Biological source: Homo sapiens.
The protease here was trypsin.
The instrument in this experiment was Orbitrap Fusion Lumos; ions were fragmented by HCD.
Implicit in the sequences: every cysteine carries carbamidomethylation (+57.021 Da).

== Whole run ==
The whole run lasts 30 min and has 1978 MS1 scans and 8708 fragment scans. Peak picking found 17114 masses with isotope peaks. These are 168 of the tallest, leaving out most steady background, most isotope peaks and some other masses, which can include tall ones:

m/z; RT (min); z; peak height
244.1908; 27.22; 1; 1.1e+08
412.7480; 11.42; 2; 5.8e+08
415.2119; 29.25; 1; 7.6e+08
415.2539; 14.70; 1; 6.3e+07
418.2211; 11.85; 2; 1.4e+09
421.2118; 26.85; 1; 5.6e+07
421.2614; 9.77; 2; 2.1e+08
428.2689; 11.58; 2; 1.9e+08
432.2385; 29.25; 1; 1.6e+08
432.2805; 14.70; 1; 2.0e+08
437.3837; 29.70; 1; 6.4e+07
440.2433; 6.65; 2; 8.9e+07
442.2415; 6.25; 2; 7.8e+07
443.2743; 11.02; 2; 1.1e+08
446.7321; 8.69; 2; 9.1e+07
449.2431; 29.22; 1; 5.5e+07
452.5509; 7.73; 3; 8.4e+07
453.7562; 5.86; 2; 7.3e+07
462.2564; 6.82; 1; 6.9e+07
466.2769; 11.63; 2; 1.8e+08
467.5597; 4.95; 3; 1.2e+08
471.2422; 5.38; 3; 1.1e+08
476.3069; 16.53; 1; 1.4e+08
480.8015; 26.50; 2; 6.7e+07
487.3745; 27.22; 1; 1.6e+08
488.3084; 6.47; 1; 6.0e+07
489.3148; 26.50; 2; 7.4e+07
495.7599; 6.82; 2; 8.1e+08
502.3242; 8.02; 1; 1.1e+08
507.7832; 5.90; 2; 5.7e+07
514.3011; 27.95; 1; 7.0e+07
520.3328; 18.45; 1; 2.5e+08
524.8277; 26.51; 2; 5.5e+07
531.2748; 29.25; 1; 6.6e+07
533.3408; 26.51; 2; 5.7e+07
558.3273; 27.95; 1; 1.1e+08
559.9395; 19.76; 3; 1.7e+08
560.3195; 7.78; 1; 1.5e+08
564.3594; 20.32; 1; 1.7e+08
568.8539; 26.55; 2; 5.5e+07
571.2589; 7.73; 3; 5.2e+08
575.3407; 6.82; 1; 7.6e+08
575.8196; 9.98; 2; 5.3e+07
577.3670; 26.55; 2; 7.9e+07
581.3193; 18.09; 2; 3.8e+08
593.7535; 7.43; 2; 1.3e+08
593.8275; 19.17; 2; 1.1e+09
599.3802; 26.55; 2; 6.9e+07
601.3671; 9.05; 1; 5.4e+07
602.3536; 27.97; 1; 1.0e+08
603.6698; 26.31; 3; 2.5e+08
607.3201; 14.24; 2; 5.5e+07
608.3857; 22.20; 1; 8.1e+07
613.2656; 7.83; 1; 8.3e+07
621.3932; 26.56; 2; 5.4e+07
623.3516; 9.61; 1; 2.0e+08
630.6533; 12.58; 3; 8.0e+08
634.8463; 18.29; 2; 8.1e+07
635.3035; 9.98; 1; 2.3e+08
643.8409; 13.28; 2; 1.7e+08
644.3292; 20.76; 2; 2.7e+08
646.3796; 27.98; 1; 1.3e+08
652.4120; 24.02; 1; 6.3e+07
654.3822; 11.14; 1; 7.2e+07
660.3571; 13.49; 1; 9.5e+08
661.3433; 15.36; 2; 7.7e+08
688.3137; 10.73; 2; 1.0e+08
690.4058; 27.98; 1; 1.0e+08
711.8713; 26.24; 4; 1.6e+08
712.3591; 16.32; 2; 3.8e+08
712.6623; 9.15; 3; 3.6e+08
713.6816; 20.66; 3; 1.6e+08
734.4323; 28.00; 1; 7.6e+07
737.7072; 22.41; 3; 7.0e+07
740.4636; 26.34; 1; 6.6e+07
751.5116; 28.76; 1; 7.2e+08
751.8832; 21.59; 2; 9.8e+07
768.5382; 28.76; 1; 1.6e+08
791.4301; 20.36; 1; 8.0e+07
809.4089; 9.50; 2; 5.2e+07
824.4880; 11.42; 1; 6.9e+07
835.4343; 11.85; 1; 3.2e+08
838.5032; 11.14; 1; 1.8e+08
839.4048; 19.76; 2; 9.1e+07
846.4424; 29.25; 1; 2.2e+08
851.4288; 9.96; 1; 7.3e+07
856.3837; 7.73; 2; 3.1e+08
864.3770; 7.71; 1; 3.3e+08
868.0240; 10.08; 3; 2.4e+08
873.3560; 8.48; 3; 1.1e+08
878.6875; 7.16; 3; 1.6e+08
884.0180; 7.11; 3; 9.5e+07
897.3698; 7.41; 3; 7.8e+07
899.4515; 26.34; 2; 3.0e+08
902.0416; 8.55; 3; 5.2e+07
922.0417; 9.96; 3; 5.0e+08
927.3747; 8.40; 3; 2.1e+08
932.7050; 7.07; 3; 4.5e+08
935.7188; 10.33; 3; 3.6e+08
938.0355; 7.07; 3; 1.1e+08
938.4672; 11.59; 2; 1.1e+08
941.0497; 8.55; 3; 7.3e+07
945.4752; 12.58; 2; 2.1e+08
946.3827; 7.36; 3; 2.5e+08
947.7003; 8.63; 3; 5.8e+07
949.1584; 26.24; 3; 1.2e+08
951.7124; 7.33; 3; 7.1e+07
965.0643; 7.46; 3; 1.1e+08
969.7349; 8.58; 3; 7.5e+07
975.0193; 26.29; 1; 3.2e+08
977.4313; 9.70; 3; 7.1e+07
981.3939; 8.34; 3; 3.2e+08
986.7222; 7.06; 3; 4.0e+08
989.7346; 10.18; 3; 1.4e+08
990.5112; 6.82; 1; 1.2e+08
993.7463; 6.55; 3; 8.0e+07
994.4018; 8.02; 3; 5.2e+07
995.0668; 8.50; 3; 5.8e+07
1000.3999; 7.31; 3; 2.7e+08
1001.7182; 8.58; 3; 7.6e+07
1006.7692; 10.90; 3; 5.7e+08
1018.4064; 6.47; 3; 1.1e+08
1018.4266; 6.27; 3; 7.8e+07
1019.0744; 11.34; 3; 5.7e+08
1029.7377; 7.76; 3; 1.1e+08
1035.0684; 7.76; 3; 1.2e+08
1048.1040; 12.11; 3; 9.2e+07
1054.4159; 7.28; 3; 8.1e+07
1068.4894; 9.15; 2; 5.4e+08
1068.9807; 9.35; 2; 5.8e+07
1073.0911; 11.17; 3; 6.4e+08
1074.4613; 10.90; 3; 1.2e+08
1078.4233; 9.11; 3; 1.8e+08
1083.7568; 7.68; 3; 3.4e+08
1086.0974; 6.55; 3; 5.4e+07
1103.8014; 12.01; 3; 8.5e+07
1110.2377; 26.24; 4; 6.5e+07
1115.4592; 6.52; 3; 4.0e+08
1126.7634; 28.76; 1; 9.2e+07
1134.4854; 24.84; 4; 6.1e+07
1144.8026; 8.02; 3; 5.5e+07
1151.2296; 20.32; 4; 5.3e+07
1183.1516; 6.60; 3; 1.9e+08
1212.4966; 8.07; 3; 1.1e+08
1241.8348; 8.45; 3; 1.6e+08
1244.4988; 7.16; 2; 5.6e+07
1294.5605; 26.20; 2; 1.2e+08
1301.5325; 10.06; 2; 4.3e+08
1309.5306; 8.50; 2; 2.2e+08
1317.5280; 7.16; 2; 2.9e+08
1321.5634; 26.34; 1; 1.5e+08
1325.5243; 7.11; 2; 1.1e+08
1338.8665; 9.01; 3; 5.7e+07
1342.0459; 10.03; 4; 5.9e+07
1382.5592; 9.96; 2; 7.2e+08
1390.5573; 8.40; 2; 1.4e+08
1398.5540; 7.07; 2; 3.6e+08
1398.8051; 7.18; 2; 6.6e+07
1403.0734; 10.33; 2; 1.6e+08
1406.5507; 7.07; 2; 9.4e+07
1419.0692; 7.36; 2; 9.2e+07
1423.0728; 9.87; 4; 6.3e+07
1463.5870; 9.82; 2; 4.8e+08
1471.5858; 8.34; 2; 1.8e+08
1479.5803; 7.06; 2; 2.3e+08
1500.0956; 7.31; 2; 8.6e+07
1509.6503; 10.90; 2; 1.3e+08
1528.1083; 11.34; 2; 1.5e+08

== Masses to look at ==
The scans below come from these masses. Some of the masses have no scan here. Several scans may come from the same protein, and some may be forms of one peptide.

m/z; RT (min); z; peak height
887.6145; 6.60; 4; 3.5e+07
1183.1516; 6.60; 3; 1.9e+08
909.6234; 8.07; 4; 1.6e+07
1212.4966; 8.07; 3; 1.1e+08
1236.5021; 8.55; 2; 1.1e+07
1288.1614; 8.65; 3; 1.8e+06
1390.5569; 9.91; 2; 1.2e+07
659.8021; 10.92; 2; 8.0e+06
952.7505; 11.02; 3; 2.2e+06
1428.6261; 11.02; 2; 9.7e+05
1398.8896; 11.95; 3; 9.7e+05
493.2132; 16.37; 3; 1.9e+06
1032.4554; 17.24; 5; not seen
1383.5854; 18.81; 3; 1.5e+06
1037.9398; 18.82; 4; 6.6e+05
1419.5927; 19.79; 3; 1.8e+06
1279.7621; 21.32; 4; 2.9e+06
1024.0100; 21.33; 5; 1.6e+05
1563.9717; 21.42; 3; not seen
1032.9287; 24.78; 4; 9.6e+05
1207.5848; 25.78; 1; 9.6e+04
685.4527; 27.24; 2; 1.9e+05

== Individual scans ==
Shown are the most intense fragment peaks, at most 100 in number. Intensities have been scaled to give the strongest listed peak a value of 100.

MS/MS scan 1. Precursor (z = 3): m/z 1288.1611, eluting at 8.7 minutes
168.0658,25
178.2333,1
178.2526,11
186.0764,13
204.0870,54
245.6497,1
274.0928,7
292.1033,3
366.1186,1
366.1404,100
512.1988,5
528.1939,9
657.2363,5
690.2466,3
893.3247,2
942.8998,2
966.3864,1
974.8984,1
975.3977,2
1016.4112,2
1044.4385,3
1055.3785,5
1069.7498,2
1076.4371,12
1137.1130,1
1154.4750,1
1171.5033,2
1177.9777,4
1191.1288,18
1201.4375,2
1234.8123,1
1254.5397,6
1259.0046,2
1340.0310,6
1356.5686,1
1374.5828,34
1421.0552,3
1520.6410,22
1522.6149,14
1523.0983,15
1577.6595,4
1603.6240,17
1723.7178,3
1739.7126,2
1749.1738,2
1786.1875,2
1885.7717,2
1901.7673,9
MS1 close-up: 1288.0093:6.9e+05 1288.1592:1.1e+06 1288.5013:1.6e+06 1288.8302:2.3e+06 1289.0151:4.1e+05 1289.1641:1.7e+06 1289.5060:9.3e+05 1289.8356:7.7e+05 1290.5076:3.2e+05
Putative IDs: unassigned

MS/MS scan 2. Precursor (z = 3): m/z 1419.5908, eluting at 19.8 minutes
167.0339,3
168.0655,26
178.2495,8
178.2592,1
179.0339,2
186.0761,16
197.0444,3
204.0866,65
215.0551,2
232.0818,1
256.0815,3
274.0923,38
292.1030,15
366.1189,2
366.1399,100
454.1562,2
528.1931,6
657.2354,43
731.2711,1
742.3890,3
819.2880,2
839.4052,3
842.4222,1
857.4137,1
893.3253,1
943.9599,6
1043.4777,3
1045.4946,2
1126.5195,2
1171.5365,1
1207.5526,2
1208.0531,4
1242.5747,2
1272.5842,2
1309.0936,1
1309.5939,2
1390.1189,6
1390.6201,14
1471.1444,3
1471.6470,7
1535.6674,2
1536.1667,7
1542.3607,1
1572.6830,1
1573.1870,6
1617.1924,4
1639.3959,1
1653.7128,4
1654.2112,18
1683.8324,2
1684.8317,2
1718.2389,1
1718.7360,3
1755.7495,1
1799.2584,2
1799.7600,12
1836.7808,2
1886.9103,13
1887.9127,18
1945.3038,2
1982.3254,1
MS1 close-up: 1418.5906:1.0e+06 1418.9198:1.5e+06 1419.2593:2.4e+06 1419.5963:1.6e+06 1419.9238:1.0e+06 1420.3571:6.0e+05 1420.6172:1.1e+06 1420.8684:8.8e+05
Putative IDs:
1. LANLTQGEDQYYLR, glycosylated (about 2571 Da of glycan, composition uncertain), taking the precursor as the M+2 isotope peak (prob. 0.90)
What each peak is: 168.07 is HexNAc-2H2O, 186.08 is HexNAc-H2O, 204.09 is HexNAc, 274.09 is NeuAc-H2O, 292.10 is NeuAc, 366.14 is HexHexNAc, 528.19 is Hex2HexNAc, 657.24 is HexHexNAcNeuAc, 742.39 is y5, 839.41 is y6-18, 842.42 is Y0^2, 857.41 is y6, 943.96 is Y1^2, 1043.48 is y8, 1045.49 is Y2^2, 1126.52 is Y3^2, 1171.54 is y9, 1207.55 is Y4^2, 1208.05 is Y4^2 13C, 1272.58 is y10, 1683.83 is Y0, 1684.83 is Y0 13C, 1886.91 is Y1, 1887.91 is Y1 13C

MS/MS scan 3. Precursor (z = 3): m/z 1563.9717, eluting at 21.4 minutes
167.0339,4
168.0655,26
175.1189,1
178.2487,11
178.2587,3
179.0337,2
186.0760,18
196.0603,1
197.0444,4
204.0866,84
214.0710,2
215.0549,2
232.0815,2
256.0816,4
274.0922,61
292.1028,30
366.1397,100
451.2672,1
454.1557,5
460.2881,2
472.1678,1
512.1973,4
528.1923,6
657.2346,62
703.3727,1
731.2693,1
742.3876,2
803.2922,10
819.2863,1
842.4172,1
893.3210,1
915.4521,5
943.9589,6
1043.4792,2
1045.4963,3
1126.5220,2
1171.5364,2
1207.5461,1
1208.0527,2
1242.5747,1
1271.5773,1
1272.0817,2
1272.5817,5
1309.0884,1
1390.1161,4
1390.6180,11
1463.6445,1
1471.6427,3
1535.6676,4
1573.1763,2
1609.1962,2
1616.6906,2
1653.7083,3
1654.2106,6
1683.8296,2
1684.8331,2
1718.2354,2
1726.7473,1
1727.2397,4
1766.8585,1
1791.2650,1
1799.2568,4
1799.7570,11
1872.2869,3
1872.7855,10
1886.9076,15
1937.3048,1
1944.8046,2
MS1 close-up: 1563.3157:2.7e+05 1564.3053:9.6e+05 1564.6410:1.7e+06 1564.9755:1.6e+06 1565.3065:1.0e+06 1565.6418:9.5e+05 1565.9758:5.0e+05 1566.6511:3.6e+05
Putative IDs: unidentified

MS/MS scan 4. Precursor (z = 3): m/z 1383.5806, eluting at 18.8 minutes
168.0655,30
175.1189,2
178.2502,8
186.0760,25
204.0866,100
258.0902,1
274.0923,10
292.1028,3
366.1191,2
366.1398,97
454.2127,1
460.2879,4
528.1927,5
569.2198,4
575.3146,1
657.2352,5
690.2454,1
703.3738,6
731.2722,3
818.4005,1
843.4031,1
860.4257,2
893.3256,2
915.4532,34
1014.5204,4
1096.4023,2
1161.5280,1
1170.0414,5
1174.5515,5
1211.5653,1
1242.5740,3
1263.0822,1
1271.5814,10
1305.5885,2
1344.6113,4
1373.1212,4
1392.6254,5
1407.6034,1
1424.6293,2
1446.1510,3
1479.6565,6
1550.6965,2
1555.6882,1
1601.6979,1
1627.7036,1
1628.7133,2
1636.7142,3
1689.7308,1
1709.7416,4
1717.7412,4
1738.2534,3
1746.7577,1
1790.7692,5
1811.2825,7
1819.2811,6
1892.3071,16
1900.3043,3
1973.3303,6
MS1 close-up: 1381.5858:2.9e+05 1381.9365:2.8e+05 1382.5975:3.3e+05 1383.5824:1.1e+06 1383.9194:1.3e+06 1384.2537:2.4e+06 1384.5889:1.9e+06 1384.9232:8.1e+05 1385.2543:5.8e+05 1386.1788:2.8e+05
Putative IDs:
1. GLTFQQNASSMCVPDQDTAIR, glycosylated (about 1810 Da of glycan, composition uncertain) (prob. 0.90)
What each peak is: 168.07 is HexNAc-2H2O, 175.12 is y1, 186.08 is HexNAc-H2O, 204.09 is HexNAc, 366.14 is HexHexNAc, 460.29 is y4, 528.19 is Hex2HexNAc, 575.31 is y5, 703.37 is y6, 818.40 is y7, 843.40 is b8-17, 860.43 is b8, 915.45 is y8, 1014.52 is y9, 1170.04 is Y0^2, 1174.55 is y10, 1271.58 is Y1^2, 1305.59 is y11, 1344.61 is Y1+Fuc^2, 1373.12 is Y2^2, 1392.63 is y12, 1407.60 is b13-17, 1424.63 is b13, 1446.15 is Y2+Fuc^2, 1479.66 is y13, 1550.70 is y14, 1636.71 is b15, 1746.76 is b16-18

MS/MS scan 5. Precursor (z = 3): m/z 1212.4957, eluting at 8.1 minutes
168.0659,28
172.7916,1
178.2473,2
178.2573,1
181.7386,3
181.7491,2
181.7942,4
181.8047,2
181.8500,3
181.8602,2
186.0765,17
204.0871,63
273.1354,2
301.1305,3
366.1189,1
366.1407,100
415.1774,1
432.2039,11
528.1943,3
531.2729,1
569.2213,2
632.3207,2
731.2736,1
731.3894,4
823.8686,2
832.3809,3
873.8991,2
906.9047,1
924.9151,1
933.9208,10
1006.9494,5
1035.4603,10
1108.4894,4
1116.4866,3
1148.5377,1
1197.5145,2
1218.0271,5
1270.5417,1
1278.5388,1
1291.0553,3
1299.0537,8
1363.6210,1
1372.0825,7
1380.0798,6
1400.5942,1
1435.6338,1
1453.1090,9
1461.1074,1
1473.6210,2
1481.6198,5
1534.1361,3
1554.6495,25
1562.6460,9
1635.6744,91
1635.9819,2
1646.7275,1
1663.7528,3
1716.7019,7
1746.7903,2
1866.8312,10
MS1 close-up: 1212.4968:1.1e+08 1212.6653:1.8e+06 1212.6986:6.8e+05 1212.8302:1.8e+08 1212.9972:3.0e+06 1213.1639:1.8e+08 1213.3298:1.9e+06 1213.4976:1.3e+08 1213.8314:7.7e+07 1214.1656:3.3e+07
Putative IDs:
1. HYTN[Glycan:HexNAc5Hex5Fuc1]SSQDVTVPCR (prob. 0.90)
What each peak is: 168.07 is HexNAc-2H2O, 186.08 is HexNAc-H2O, 204.09 is HexNAc, 273.14 is a2, 301.13 is b2, 366.14 is HexHexNAc, 415.18 is y3-17, 432.20 is y3, 528.19 is Hex2HexNAc, 531.27 is y4, 632.32 is y5, 731.39 is y6, 832.38 is Y0^2, 933.92 is Y1^2, 1006.95 is Y1+Fuc^2, 1035.46 is Y2^2, 1108.49 is Y2+Fuc^2, 1116.49 is Y3^2, 1148.54 is y10, 1197.51 is Y4^2, 1278.54 is Y5^2, 1363.62 is y12, 1663.75 is Y0, 1866.83 is Y1

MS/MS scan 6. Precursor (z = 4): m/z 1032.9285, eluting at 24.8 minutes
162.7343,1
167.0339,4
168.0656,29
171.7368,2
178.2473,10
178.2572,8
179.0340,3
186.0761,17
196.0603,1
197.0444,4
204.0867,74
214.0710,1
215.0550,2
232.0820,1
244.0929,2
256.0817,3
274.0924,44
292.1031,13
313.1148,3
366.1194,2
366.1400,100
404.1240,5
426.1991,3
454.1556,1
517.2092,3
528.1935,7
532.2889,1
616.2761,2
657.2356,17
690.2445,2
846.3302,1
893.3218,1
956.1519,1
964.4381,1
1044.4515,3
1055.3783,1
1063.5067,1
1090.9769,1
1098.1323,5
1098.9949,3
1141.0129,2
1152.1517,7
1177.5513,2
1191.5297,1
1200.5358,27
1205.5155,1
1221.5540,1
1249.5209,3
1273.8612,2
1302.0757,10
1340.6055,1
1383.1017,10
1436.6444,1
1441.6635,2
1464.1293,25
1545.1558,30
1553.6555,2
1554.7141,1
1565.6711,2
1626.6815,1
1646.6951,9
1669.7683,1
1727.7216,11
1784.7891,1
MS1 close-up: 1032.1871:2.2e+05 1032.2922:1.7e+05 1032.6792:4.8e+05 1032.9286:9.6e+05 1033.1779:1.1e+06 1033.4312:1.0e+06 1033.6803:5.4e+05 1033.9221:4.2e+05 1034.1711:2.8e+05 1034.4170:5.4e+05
Putative IDs:
1. DQCIVDDITYNVNDTFHK carrying about 1931 Da of N-glycan of unsettled composition, taking the precursor as the M+1 isotope peak (prob. 0.90)
What each peak is: 168.07 is HexNAc-2H2O, 186.08 is HexNAc-H2O, 204.09 is HexNAc, 244.09 is b2, 366.14 is HexHexNAc, 404.12 is b3, 517.21 is b4, 528.19 is Hex2HexNAc, 532.29 is y4, 616.28 is b5, 846.33 is b7, 1098.99 is Y0^2, 1200.54 is Y1^2, 1205.52 is b10-18, 1221.55 is y10-17, 1302.08 is Y2^2, 1383.10 is Y3^2, 1436.64 is b12, 1464.13 is Y4^2, 1545.16 is Y5^2

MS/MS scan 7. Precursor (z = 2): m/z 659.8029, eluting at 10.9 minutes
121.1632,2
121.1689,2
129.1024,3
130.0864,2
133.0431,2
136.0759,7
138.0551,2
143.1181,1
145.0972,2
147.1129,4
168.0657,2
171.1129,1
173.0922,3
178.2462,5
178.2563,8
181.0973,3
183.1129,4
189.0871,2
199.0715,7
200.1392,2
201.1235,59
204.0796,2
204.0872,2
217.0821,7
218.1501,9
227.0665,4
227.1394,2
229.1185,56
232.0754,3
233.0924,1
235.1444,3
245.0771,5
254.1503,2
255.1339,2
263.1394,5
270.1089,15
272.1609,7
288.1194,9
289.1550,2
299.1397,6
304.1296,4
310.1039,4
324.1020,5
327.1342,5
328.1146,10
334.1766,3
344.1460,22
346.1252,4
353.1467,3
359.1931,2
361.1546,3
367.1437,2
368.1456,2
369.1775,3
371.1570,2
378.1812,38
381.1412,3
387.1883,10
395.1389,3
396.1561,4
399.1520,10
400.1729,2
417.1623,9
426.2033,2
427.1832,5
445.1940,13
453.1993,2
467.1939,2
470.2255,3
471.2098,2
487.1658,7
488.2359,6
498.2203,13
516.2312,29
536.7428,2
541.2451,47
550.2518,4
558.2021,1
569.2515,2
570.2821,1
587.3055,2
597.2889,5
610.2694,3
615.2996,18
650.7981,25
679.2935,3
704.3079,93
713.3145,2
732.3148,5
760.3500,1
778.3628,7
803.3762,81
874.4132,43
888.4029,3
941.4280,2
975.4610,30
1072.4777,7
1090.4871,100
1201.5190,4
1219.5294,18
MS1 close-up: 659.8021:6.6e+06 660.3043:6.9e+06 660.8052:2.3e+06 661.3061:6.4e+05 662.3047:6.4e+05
Putative IDs: no confident match

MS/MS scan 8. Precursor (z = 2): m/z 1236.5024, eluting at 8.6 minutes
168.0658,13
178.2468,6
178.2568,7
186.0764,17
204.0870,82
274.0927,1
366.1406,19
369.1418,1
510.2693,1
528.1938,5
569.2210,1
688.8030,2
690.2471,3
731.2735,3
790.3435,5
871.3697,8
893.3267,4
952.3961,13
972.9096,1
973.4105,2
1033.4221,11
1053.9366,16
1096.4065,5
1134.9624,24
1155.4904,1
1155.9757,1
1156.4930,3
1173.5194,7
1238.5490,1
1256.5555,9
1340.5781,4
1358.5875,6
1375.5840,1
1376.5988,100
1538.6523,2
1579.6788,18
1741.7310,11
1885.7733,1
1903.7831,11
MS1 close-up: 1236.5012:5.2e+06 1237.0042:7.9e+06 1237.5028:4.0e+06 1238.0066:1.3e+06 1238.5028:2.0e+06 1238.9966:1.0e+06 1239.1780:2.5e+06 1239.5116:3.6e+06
Putative IDs: no peptide assigned

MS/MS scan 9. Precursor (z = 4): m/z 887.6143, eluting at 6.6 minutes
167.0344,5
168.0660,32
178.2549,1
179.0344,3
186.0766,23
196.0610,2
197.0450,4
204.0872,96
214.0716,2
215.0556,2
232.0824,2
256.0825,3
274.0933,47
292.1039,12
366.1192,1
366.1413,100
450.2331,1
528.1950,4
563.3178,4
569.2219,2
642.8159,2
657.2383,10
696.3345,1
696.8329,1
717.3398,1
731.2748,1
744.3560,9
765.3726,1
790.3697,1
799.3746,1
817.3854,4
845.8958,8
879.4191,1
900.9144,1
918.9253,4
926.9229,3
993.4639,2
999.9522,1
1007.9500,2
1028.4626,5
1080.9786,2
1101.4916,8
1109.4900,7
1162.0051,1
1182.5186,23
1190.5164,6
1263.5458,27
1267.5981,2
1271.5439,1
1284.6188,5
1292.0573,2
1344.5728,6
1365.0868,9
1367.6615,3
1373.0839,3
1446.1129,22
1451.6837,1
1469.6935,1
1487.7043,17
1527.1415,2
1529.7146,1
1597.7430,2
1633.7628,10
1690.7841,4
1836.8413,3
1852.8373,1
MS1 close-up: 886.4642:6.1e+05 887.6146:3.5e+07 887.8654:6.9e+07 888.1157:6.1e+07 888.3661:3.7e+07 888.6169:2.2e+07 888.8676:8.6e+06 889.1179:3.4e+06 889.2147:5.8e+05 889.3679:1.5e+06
Putative IDs:
1. YKN[Glycan:HexNAc5Hex5Fuc1NeuAc1]NSDISSTR (prob. 0.90)
What each peak is: 168.07 is HexNAc-2H2O, 186.08 is HexNAc-H2O, 204.09 is HexNAc, 274.09 is NeuAc-H2O, 292.10 is NeuAc, 366.14 is HexHexNAc, 450.23 is y4, 528.20 is Hex2HexNAc, 563.32 is y5, 642.82 is Y0^2, 657.24 is HexHexNAcNeuAc, 744.36 is Y1^2, 765.37 is y7, 817.39 is b7-18, 845.90 is Y2^2, 879.42 is y8, 918.93 is Y2+Fuc^2, 926.92 is Y3^2, 993.46 is y9, 1007.95 is Y4^2, 1284.62 is Y0, 1487.70 is Y1, 1633.76 is Y1+Fuc, 1690.78 is Y2, 1836.84 is Y2+Fuc, 1852.84 is Y3

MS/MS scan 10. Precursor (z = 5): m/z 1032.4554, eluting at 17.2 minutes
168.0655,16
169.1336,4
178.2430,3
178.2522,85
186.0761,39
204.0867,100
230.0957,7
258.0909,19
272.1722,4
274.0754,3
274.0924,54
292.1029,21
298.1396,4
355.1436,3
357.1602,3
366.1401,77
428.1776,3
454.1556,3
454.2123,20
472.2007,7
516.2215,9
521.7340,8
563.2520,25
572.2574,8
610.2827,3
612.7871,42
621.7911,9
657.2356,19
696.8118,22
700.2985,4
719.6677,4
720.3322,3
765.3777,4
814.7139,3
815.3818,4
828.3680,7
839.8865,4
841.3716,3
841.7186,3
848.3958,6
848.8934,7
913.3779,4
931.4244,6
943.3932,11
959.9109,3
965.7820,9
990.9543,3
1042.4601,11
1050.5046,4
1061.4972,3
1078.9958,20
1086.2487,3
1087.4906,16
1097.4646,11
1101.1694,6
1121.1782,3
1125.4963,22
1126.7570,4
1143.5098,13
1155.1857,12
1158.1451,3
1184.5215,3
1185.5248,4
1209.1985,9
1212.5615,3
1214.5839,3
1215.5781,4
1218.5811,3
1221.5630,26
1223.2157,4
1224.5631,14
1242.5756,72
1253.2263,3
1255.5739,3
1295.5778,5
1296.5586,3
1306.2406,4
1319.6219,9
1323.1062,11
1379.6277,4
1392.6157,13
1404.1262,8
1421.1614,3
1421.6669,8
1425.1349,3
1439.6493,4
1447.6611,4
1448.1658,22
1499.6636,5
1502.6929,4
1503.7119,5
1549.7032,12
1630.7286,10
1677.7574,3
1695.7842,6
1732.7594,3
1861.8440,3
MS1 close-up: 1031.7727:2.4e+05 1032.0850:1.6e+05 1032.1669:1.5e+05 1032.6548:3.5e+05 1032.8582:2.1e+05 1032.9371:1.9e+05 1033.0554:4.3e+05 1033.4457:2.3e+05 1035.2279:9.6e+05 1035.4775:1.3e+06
Putative IDs:
1. HYTNPSQDVTVPCPVPSTPPTPSPSTPPTPSPSCCHPR with O-linked sugar of composition HexNAc2Hex2NeuAc1 (+1021.360 Da) (unlocalised) (prob. 0.90)
What each peak is: 168.07 is HexNAc-2H2O, 186.08 is HexNAc-H2O, 204.09 is HexNAc, 230.10 is internal PC-28, 258.09 is internal PC, 272.17 is y2, 274.09 is NeuAc-H2O, 292.10 is NeuAc, 355.14 is internal PCP, 357.16 is internal VPC, 366.14 is HexHexNAc, 428.18 is internal PSQD, 454.21 is internal VPCP, 472.20 is b8^2, 516.22 is b4, 521.73 is b9^2, 563.25 is b10-18^2, 572.26 is b10^2, 612.79 is b11-18^2, 621.79 is b11^2, 657.24 is HexHexNAcNeuAc, 696.81 is y12^2, 719.67 is y20^3, 814.71 is y23^3, 828.37 is b7, 839.89 is b15-17^2, 848.40 is b15^2, 848.89 is b15^2 13C, 913.38 is y7, 931.42 is y17^2, 943.39 is b8, 965.78 is y27^3, 990.95 is b18^2, 1042.46 is b9, 1079.00 is y20^2, 1097.46 is y9, 1125.50 is b10-18, 1143.51 is b10, 1212.56 is y23-18^2, 1214.58 is a11, 1215.58 is a11 13C, 1221.56 is y23^2, 1224.56 is b11-18, 1242.58 is b11, 1319.62 is y25^2, 1379.63 is Y0^3, 1392.62 is y12, 1421.67 is b27^2, 1439.65 is y27-17^2, 1448.17 is y27^2, 1499.66 is b13, 1677.76 is y15, 1695.78 is b15, 1861.84 is y17

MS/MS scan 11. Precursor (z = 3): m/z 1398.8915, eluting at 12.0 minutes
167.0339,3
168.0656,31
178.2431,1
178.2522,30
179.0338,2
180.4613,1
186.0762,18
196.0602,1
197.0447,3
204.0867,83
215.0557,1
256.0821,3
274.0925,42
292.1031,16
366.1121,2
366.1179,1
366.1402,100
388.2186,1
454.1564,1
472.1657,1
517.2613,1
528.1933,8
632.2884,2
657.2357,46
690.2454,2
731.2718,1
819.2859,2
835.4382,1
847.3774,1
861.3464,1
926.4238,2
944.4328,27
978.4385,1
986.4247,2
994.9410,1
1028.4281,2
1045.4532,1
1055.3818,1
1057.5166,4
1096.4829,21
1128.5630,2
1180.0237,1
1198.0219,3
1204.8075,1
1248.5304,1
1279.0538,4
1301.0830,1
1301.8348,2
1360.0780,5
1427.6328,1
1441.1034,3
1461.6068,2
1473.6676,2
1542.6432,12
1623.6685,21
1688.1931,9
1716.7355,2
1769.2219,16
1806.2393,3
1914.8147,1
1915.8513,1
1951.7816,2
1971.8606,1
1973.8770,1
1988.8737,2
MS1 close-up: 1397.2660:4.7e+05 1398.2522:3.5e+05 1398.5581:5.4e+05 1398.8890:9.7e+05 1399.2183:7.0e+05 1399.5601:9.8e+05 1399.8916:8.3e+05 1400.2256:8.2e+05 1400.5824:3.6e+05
Putative IDs:
1. WN[Glycan:HexNAc4Hex5NeuAc2]NTGCQALPSQDEGPSK via the M+1 peak (prob. 0.90)
What each peak is: 168.07 is HexNAc-2H2O, 186.08 is HexNAc-H2O, 204.09 is HexNAc, 274.09 is NeuAc-H2O, 292.10 is NeuAc, 366.14 is HexHexNAc, 388.22 is y4, 517.26 is y5, 528.19 is Hex2HexNAc, 632.29 is y6, 657.24 is HexHexNAcNeuAc, 847.38 is y8, 926.42 is y9-18, 944.43 is y9, 994.94 is Y0^2, 1028.43 is b9-17, 1045.45 is b9, 1057.52 is y10, 1096.48 is Y1^2, 1128.56 is y11, 1198.02 is Y2^2, 1279.05 is Y3^2, 1360.08 is Y4^2, 1441.10 is Y5^2, 1473.67 is y14, 1988.87 is Y0

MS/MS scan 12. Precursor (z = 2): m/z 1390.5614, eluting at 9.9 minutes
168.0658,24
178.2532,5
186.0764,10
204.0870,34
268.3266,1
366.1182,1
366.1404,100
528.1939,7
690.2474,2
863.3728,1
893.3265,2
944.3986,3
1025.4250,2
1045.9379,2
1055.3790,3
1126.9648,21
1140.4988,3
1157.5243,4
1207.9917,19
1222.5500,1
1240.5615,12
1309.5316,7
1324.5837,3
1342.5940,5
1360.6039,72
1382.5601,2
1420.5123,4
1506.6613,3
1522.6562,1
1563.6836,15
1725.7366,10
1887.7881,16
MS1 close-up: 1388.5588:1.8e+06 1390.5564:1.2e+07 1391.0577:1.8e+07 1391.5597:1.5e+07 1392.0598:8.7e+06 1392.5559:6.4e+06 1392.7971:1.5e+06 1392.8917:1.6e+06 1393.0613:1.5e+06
Putative IDs: unassigned

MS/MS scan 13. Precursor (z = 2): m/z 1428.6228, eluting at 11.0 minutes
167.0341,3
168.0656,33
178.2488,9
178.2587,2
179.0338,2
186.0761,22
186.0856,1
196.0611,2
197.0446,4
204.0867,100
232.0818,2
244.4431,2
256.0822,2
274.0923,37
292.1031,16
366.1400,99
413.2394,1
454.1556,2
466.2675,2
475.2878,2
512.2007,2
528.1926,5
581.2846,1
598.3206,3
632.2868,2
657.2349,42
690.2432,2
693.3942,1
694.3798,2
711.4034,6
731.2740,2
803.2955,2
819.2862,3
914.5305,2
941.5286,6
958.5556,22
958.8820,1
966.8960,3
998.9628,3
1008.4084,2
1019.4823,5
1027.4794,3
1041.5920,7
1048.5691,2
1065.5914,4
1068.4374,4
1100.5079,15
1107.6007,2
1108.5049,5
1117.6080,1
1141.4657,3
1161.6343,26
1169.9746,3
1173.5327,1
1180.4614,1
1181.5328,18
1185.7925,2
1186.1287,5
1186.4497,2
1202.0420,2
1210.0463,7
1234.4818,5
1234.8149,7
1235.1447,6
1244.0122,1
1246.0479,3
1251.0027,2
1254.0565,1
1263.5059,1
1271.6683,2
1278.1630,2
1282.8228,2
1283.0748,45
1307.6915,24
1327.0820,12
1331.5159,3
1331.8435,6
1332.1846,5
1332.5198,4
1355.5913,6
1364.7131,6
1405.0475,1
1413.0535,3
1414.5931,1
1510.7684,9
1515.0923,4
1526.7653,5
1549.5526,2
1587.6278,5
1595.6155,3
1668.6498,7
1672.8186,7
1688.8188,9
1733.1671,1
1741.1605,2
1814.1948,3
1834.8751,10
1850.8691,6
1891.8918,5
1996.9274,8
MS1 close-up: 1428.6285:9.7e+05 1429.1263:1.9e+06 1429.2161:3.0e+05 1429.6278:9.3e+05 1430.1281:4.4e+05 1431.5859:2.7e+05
Putative IDs:
1. TPLTAN[Glycan:HexNAc4Hex4Fuc1NeuAc1]ITK (prob. 0.90)
What each peak is: 168.07 is HexNAc-2H2O, 186.08 is HexNAc-H2O, 186.09 is internal AN, 204.09 is HexNAc, 274.09 is NeuAc-H2O, 292.10 is NeuAc, 366.14 is HexHexNAc, 413.24 is b4, 466.27 is b5-18, 475.29 is y4, 512.20 is HexHexNAcFuc, 528.19 is Hex2HexNAc, 581.28 is b6-17, 598.32 is b6, 657.23 is HexHexNAcNeuAc, 693.39 is b7-18, 694.38 is b7-17, 711.40 is b7, 958.56 is Y0, 1161.63 is Y1, 1307.69 is Y1+Fuc, 1364.71 is Y2, 1510.77 is Y2+Fuc, 1526.77 is Y3, 1688.82 is Y4, 1850.87 is Y5

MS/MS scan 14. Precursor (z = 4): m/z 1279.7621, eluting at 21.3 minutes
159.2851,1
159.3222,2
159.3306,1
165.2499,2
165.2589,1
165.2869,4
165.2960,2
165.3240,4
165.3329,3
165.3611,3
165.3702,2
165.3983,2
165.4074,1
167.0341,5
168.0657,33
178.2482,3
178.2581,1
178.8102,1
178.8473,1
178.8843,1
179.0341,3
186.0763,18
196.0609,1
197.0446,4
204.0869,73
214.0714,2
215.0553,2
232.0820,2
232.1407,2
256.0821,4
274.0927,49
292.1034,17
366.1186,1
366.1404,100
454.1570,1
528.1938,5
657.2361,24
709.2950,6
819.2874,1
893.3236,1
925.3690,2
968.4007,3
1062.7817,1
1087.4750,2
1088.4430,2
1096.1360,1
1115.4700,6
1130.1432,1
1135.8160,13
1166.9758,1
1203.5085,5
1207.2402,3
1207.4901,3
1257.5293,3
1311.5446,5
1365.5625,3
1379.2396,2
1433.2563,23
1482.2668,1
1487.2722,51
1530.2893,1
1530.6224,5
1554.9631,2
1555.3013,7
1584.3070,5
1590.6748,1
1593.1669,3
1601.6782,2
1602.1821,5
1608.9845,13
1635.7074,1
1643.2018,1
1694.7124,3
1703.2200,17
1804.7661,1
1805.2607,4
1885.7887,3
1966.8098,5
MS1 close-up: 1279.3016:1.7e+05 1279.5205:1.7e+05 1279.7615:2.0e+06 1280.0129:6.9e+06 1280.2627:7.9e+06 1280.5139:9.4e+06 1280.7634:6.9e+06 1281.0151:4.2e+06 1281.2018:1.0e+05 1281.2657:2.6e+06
Putative IDs:
1. GGNSNGALCHFPFLYNNHN[Glycan:HexNAc4Hex5NeuAc1]YTDCTSEGR (prob. 0.90)
What each peak is: 168.07 is HexNAc-2H2O, 186.08 is HexNAc-H2O, 204.09 is HexNAc, 232.14 is y2, 274.09 is NeuAc-H2O, 292.10 is NeuAc, 366.14 is HexHexNAc, 528.19 is Hex2HexNAc, 657.24 is HexHexNAcNeuAc, 709.30 is y6, 925.37 is y8, 968.40 is b10, 1087.48 is a11, 1115.47 is b11, 1135.82 is Y1^3, 1203.51 is Y2^3, 1257.53 is y20-18^2, 1311.54 is Y4^3, 1365.56 is Y5^3, 1601.68 is Y0^2, 1602.18 is Y0^2 13C, 1703.22 is Y1^2, 1804.77 is Y2^2, 1805.26 is Y2^2 13C, 1885.79 is Y3^2, 1966.81 is Y4^2

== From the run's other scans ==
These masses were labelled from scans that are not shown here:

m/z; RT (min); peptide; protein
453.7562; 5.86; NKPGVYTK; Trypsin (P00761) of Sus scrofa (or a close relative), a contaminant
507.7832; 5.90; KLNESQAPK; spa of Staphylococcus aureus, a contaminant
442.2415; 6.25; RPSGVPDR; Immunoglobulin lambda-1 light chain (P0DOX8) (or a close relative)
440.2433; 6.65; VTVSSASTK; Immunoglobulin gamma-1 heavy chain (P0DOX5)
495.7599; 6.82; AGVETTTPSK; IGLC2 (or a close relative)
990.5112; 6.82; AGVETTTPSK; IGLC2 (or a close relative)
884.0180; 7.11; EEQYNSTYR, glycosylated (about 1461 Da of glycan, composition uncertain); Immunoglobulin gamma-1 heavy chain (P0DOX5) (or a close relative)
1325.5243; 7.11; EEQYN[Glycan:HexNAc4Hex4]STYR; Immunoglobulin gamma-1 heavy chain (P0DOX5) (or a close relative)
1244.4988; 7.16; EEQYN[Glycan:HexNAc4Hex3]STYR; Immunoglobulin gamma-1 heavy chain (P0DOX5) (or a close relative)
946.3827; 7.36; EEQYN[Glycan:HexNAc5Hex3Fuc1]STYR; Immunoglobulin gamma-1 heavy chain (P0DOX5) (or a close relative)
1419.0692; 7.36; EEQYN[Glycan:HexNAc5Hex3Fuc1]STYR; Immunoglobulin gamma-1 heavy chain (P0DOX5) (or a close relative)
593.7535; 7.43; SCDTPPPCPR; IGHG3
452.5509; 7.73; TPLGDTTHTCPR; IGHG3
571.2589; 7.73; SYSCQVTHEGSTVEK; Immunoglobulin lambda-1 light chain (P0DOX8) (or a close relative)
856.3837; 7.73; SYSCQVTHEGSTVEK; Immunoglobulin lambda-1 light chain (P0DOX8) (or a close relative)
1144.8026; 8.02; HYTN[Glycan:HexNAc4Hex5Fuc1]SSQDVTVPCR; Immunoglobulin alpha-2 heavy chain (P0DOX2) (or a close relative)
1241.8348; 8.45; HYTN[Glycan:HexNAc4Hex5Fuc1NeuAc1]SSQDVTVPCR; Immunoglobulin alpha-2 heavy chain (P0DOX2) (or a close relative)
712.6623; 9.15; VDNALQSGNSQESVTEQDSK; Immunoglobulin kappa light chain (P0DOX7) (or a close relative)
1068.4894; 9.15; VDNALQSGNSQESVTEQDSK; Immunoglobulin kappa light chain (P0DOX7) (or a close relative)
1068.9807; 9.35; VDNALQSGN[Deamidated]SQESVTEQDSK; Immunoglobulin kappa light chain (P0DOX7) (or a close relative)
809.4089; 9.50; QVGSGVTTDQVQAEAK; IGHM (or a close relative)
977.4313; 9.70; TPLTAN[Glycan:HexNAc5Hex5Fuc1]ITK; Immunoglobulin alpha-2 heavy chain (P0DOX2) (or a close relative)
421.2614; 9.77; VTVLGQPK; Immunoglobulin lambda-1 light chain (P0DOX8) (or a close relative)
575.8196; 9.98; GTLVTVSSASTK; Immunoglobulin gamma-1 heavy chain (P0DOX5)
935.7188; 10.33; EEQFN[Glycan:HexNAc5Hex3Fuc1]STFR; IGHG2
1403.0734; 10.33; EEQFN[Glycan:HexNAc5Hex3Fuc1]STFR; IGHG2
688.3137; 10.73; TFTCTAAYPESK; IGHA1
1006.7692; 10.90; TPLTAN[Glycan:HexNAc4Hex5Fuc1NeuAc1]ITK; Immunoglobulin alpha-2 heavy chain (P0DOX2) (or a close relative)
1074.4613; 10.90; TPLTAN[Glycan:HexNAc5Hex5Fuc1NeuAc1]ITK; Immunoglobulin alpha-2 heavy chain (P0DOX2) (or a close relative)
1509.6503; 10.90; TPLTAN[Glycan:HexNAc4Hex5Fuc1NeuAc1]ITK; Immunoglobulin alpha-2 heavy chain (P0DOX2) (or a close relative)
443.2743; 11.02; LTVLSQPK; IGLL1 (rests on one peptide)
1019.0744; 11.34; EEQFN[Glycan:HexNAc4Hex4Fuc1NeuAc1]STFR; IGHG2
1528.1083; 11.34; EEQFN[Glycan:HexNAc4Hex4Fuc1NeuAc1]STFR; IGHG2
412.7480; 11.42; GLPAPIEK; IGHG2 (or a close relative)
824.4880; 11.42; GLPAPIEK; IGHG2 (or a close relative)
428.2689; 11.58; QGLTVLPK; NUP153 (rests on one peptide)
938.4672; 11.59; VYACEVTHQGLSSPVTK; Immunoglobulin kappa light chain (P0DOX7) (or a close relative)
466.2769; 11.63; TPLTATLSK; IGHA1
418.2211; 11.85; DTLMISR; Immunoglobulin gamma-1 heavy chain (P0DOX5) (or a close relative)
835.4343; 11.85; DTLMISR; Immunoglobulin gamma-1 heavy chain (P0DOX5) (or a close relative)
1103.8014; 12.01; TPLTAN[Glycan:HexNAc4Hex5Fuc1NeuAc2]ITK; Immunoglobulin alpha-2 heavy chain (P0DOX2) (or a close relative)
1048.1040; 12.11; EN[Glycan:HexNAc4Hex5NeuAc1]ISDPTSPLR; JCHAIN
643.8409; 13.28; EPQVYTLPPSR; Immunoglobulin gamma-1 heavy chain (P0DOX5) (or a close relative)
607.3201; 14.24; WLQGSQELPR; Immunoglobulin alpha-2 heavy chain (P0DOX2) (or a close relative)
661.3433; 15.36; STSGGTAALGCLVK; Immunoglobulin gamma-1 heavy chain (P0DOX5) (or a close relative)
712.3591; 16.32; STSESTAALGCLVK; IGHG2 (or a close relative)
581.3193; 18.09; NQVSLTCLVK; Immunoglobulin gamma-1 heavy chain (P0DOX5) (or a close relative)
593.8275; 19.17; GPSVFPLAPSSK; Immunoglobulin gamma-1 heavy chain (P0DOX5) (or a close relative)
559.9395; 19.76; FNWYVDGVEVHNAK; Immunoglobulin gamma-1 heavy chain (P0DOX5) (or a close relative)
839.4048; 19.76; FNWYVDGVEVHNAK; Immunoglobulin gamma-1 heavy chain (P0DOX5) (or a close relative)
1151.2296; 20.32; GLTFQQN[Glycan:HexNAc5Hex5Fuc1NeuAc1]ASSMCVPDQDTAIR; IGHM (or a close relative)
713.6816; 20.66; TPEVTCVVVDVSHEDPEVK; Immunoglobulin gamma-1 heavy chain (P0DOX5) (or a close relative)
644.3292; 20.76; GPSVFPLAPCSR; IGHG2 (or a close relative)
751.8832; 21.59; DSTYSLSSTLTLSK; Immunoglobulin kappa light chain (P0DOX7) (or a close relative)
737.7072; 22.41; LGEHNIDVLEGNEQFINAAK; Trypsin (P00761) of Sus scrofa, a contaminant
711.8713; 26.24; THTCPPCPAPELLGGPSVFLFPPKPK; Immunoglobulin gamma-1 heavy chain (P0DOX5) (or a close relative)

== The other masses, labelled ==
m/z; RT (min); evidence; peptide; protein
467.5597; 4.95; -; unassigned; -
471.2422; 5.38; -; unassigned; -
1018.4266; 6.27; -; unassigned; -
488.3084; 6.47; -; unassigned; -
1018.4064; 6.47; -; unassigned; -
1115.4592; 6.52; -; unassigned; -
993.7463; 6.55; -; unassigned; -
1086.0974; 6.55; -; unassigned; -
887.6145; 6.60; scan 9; YKN[Glycan:HexNAc5Hex5Fuc1NeuAc1]NSDISSTR; IGHM
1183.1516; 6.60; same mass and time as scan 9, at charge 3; YKN[Glycan:HexNAc5Hex5Fuc1NeuAc1]NSDISSTR; IGHM
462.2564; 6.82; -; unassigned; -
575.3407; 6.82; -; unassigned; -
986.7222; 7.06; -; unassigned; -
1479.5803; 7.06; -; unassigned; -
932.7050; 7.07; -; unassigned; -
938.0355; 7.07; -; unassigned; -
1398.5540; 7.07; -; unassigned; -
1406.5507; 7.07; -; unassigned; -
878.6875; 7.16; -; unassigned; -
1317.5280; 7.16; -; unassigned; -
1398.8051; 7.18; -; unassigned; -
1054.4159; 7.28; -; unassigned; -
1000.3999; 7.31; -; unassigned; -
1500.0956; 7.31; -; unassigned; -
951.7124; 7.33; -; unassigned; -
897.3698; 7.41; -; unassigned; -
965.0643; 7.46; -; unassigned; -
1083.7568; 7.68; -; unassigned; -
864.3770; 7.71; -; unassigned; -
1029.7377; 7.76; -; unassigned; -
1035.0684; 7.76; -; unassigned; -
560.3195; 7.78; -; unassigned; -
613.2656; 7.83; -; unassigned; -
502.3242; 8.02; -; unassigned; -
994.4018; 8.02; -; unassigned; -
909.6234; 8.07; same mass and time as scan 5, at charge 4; HYTN[Glycan:HexNAc5Hex5Fuc1]SSQDVTVPCR; Immunoglobulin alpha-2 heavy chain (P0DOX2) (or a close relative)
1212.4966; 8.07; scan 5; HYTN[Glycan:HexNAc5Hex5Fuc1]SSQDVTVPCR; Immunoglobulin alpha-2 heavy chain (P0DOX2) (or a close relative)
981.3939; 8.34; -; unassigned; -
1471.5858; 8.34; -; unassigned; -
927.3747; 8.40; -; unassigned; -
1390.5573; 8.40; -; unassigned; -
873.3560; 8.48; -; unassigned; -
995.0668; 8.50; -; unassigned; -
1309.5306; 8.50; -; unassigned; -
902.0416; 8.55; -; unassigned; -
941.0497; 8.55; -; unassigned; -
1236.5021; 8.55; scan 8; unassigned; -
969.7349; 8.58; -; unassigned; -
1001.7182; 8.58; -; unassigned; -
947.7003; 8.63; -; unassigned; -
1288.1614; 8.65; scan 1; unassigned; -
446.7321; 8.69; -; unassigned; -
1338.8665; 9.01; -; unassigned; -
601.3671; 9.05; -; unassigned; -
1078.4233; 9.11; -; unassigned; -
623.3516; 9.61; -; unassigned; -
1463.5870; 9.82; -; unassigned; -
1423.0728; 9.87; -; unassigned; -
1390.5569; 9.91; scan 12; unassigned; -
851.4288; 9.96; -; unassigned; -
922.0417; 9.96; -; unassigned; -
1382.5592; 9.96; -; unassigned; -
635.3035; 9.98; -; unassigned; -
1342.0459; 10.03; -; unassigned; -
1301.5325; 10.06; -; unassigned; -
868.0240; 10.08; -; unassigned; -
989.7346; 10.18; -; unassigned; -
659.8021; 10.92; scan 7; unassigned; -
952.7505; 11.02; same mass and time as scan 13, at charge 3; TPLTAN[Glycan:HexNAc4Hex4Fuc1NeuAc1]ITK; Immunoglobulin alpha-2 heavy chain (P0DOX2) (or a close relative)
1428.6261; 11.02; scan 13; TPLTAN[Glycan:HexNAc4Hex4Fuc1NeuAc1]ITK; Immunoglobulin alpha-2 heavy chain (P0DOX2) (or a close relative)
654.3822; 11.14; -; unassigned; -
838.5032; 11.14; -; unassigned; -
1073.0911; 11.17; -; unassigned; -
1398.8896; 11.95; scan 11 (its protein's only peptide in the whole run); WN[Glycan:HexNAc4Hex5NeuAc2]NTGCQALPSQDEGPSK via the M+1 peak; PIGR (rests on one peptide)
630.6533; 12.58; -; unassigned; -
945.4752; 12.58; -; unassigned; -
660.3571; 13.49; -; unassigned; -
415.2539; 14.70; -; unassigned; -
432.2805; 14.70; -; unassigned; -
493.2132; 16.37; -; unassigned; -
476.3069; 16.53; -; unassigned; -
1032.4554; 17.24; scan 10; HYTNPSQDVTVPCPVPSTPPTPSPSTPPTPSPSCCHPR + O-linked sugar of composition HexNAc2Hex2NeuAc1 (+1021.360 Da) (site open); IGHA1
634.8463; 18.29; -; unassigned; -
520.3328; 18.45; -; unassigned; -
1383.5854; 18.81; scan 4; GLTFQQNASSMCVPDQDTAIR, glycosylated (about 1810 Da of glycan, composition uncertain); IGHM (or a close relative)
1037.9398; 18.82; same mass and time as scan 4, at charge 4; GLTFQQNASSMCVPDQDTAIR plus an N-glycan near 1810 Da; its composition is open; IGHM (or a close relative)
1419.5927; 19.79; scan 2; LANLTQGEDQYYLR, glycosylated (about 2571 Da of glycan, composition uncertain), taking the precursor as the M+2 isotope peak; CLU
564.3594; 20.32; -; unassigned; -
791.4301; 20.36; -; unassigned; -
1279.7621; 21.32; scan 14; GGNSNGALCHFPFLYNNHN[Glycan:HexNAc4Hex5NeuAc1]YTDCTSEGR; FN1
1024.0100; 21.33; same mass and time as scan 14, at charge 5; GGNSNGALCHFPFLYNNHN[Glycan:HexNAc4Hex5NeuAc1]YTDCTSEGR; FN1
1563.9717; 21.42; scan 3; unassigned; -
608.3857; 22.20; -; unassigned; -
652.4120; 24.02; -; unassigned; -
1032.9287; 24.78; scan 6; DQCIVDDITYNVNDTFHK plus an N-glycan near 1931 Da; its composition is open, taking the precursor as the M+1 isotope peak; FN1
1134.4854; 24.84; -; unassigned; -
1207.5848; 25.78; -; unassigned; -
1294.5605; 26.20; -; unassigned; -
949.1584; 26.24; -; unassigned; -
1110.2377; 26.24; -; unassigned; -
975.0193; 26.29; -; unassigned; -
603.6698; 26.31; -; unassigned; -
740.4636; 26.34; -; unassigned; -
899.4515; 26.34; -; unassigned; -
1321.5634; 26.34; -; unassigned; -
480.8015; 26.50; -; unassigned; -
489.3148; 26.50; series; probably a PEG-type polymer or detergent, in a series 44.026 Da apart in neutral mass; -
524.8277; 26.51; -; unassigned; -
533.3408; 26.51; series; probably a PEG-type polymer or detergent, in a series 44.026 Da apart in neutral mass; -
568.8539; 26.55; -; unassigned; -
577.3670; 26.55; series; probably a PEG-type polymer or detergent, in a series 44.026 Da apart in neutral mass; -
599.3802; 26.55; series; probably a PEG-type polymer or detergent, in a series 44.026 Da apart in neutral mass; -
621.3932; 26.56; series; probably a PEG-type polymer or detergent, in a series 44.026 Da apart in neutral mass; -
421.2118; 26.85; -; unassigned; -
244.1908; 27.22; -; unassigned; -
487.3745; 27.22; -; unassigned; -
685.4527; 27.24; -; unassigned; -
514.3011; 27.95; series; probably a PEG-type polymer or detergent, in a series 44.026 Da apart in neutral mass; -
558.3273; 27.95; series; probably a PEG-type polymer or detergent, in a series 44.026 Da apart in neutral mass; -
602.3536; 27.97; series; probably a PEG-type polymer or detergent, in a series 44.026 Da apart in neutral mass; -
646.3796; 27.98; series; probably a PEG-type polymer or detergent, in a series 44.026 Da apart in neutral mass; -
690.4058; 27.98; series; probably a PEG-type polymer or detergent, in a series 44.026 Da apart in neutral mass; -
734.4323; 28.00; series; probably a PEG-type polymer or detergent, in a series 44.026 Da apart in neutral mass; -
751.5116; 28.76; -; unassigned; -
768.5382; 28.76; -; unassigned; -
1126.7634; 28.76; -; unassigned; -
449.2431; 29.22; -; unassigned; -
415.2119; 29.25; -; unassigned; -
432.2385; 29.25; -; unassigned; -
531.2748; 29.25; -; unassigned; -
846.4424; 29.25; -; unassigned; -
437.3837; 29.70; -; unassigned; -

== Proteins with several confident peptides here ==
- Scans 4 and 9: 2 peptides of Immunoglobulin heavy constant mu (IGHM, P01871). These scans cover residues 44-54 and 203-223 of its 474 residues. 1 of the peptides could also come from a close relative.
- Scans 5 and 13: 2 peptides of Immunoglobulin alpha-2 heavy chain (P0DOX2). These scans cover residues 204-217 and 315-323 of its 455 residues. Each could also come from a close relative.
- Scans 6 and 14: 2 peptides of Fibronectin (FN1, P02751). These scans cover residues 412-439 and 516-533 of its 2477 residues.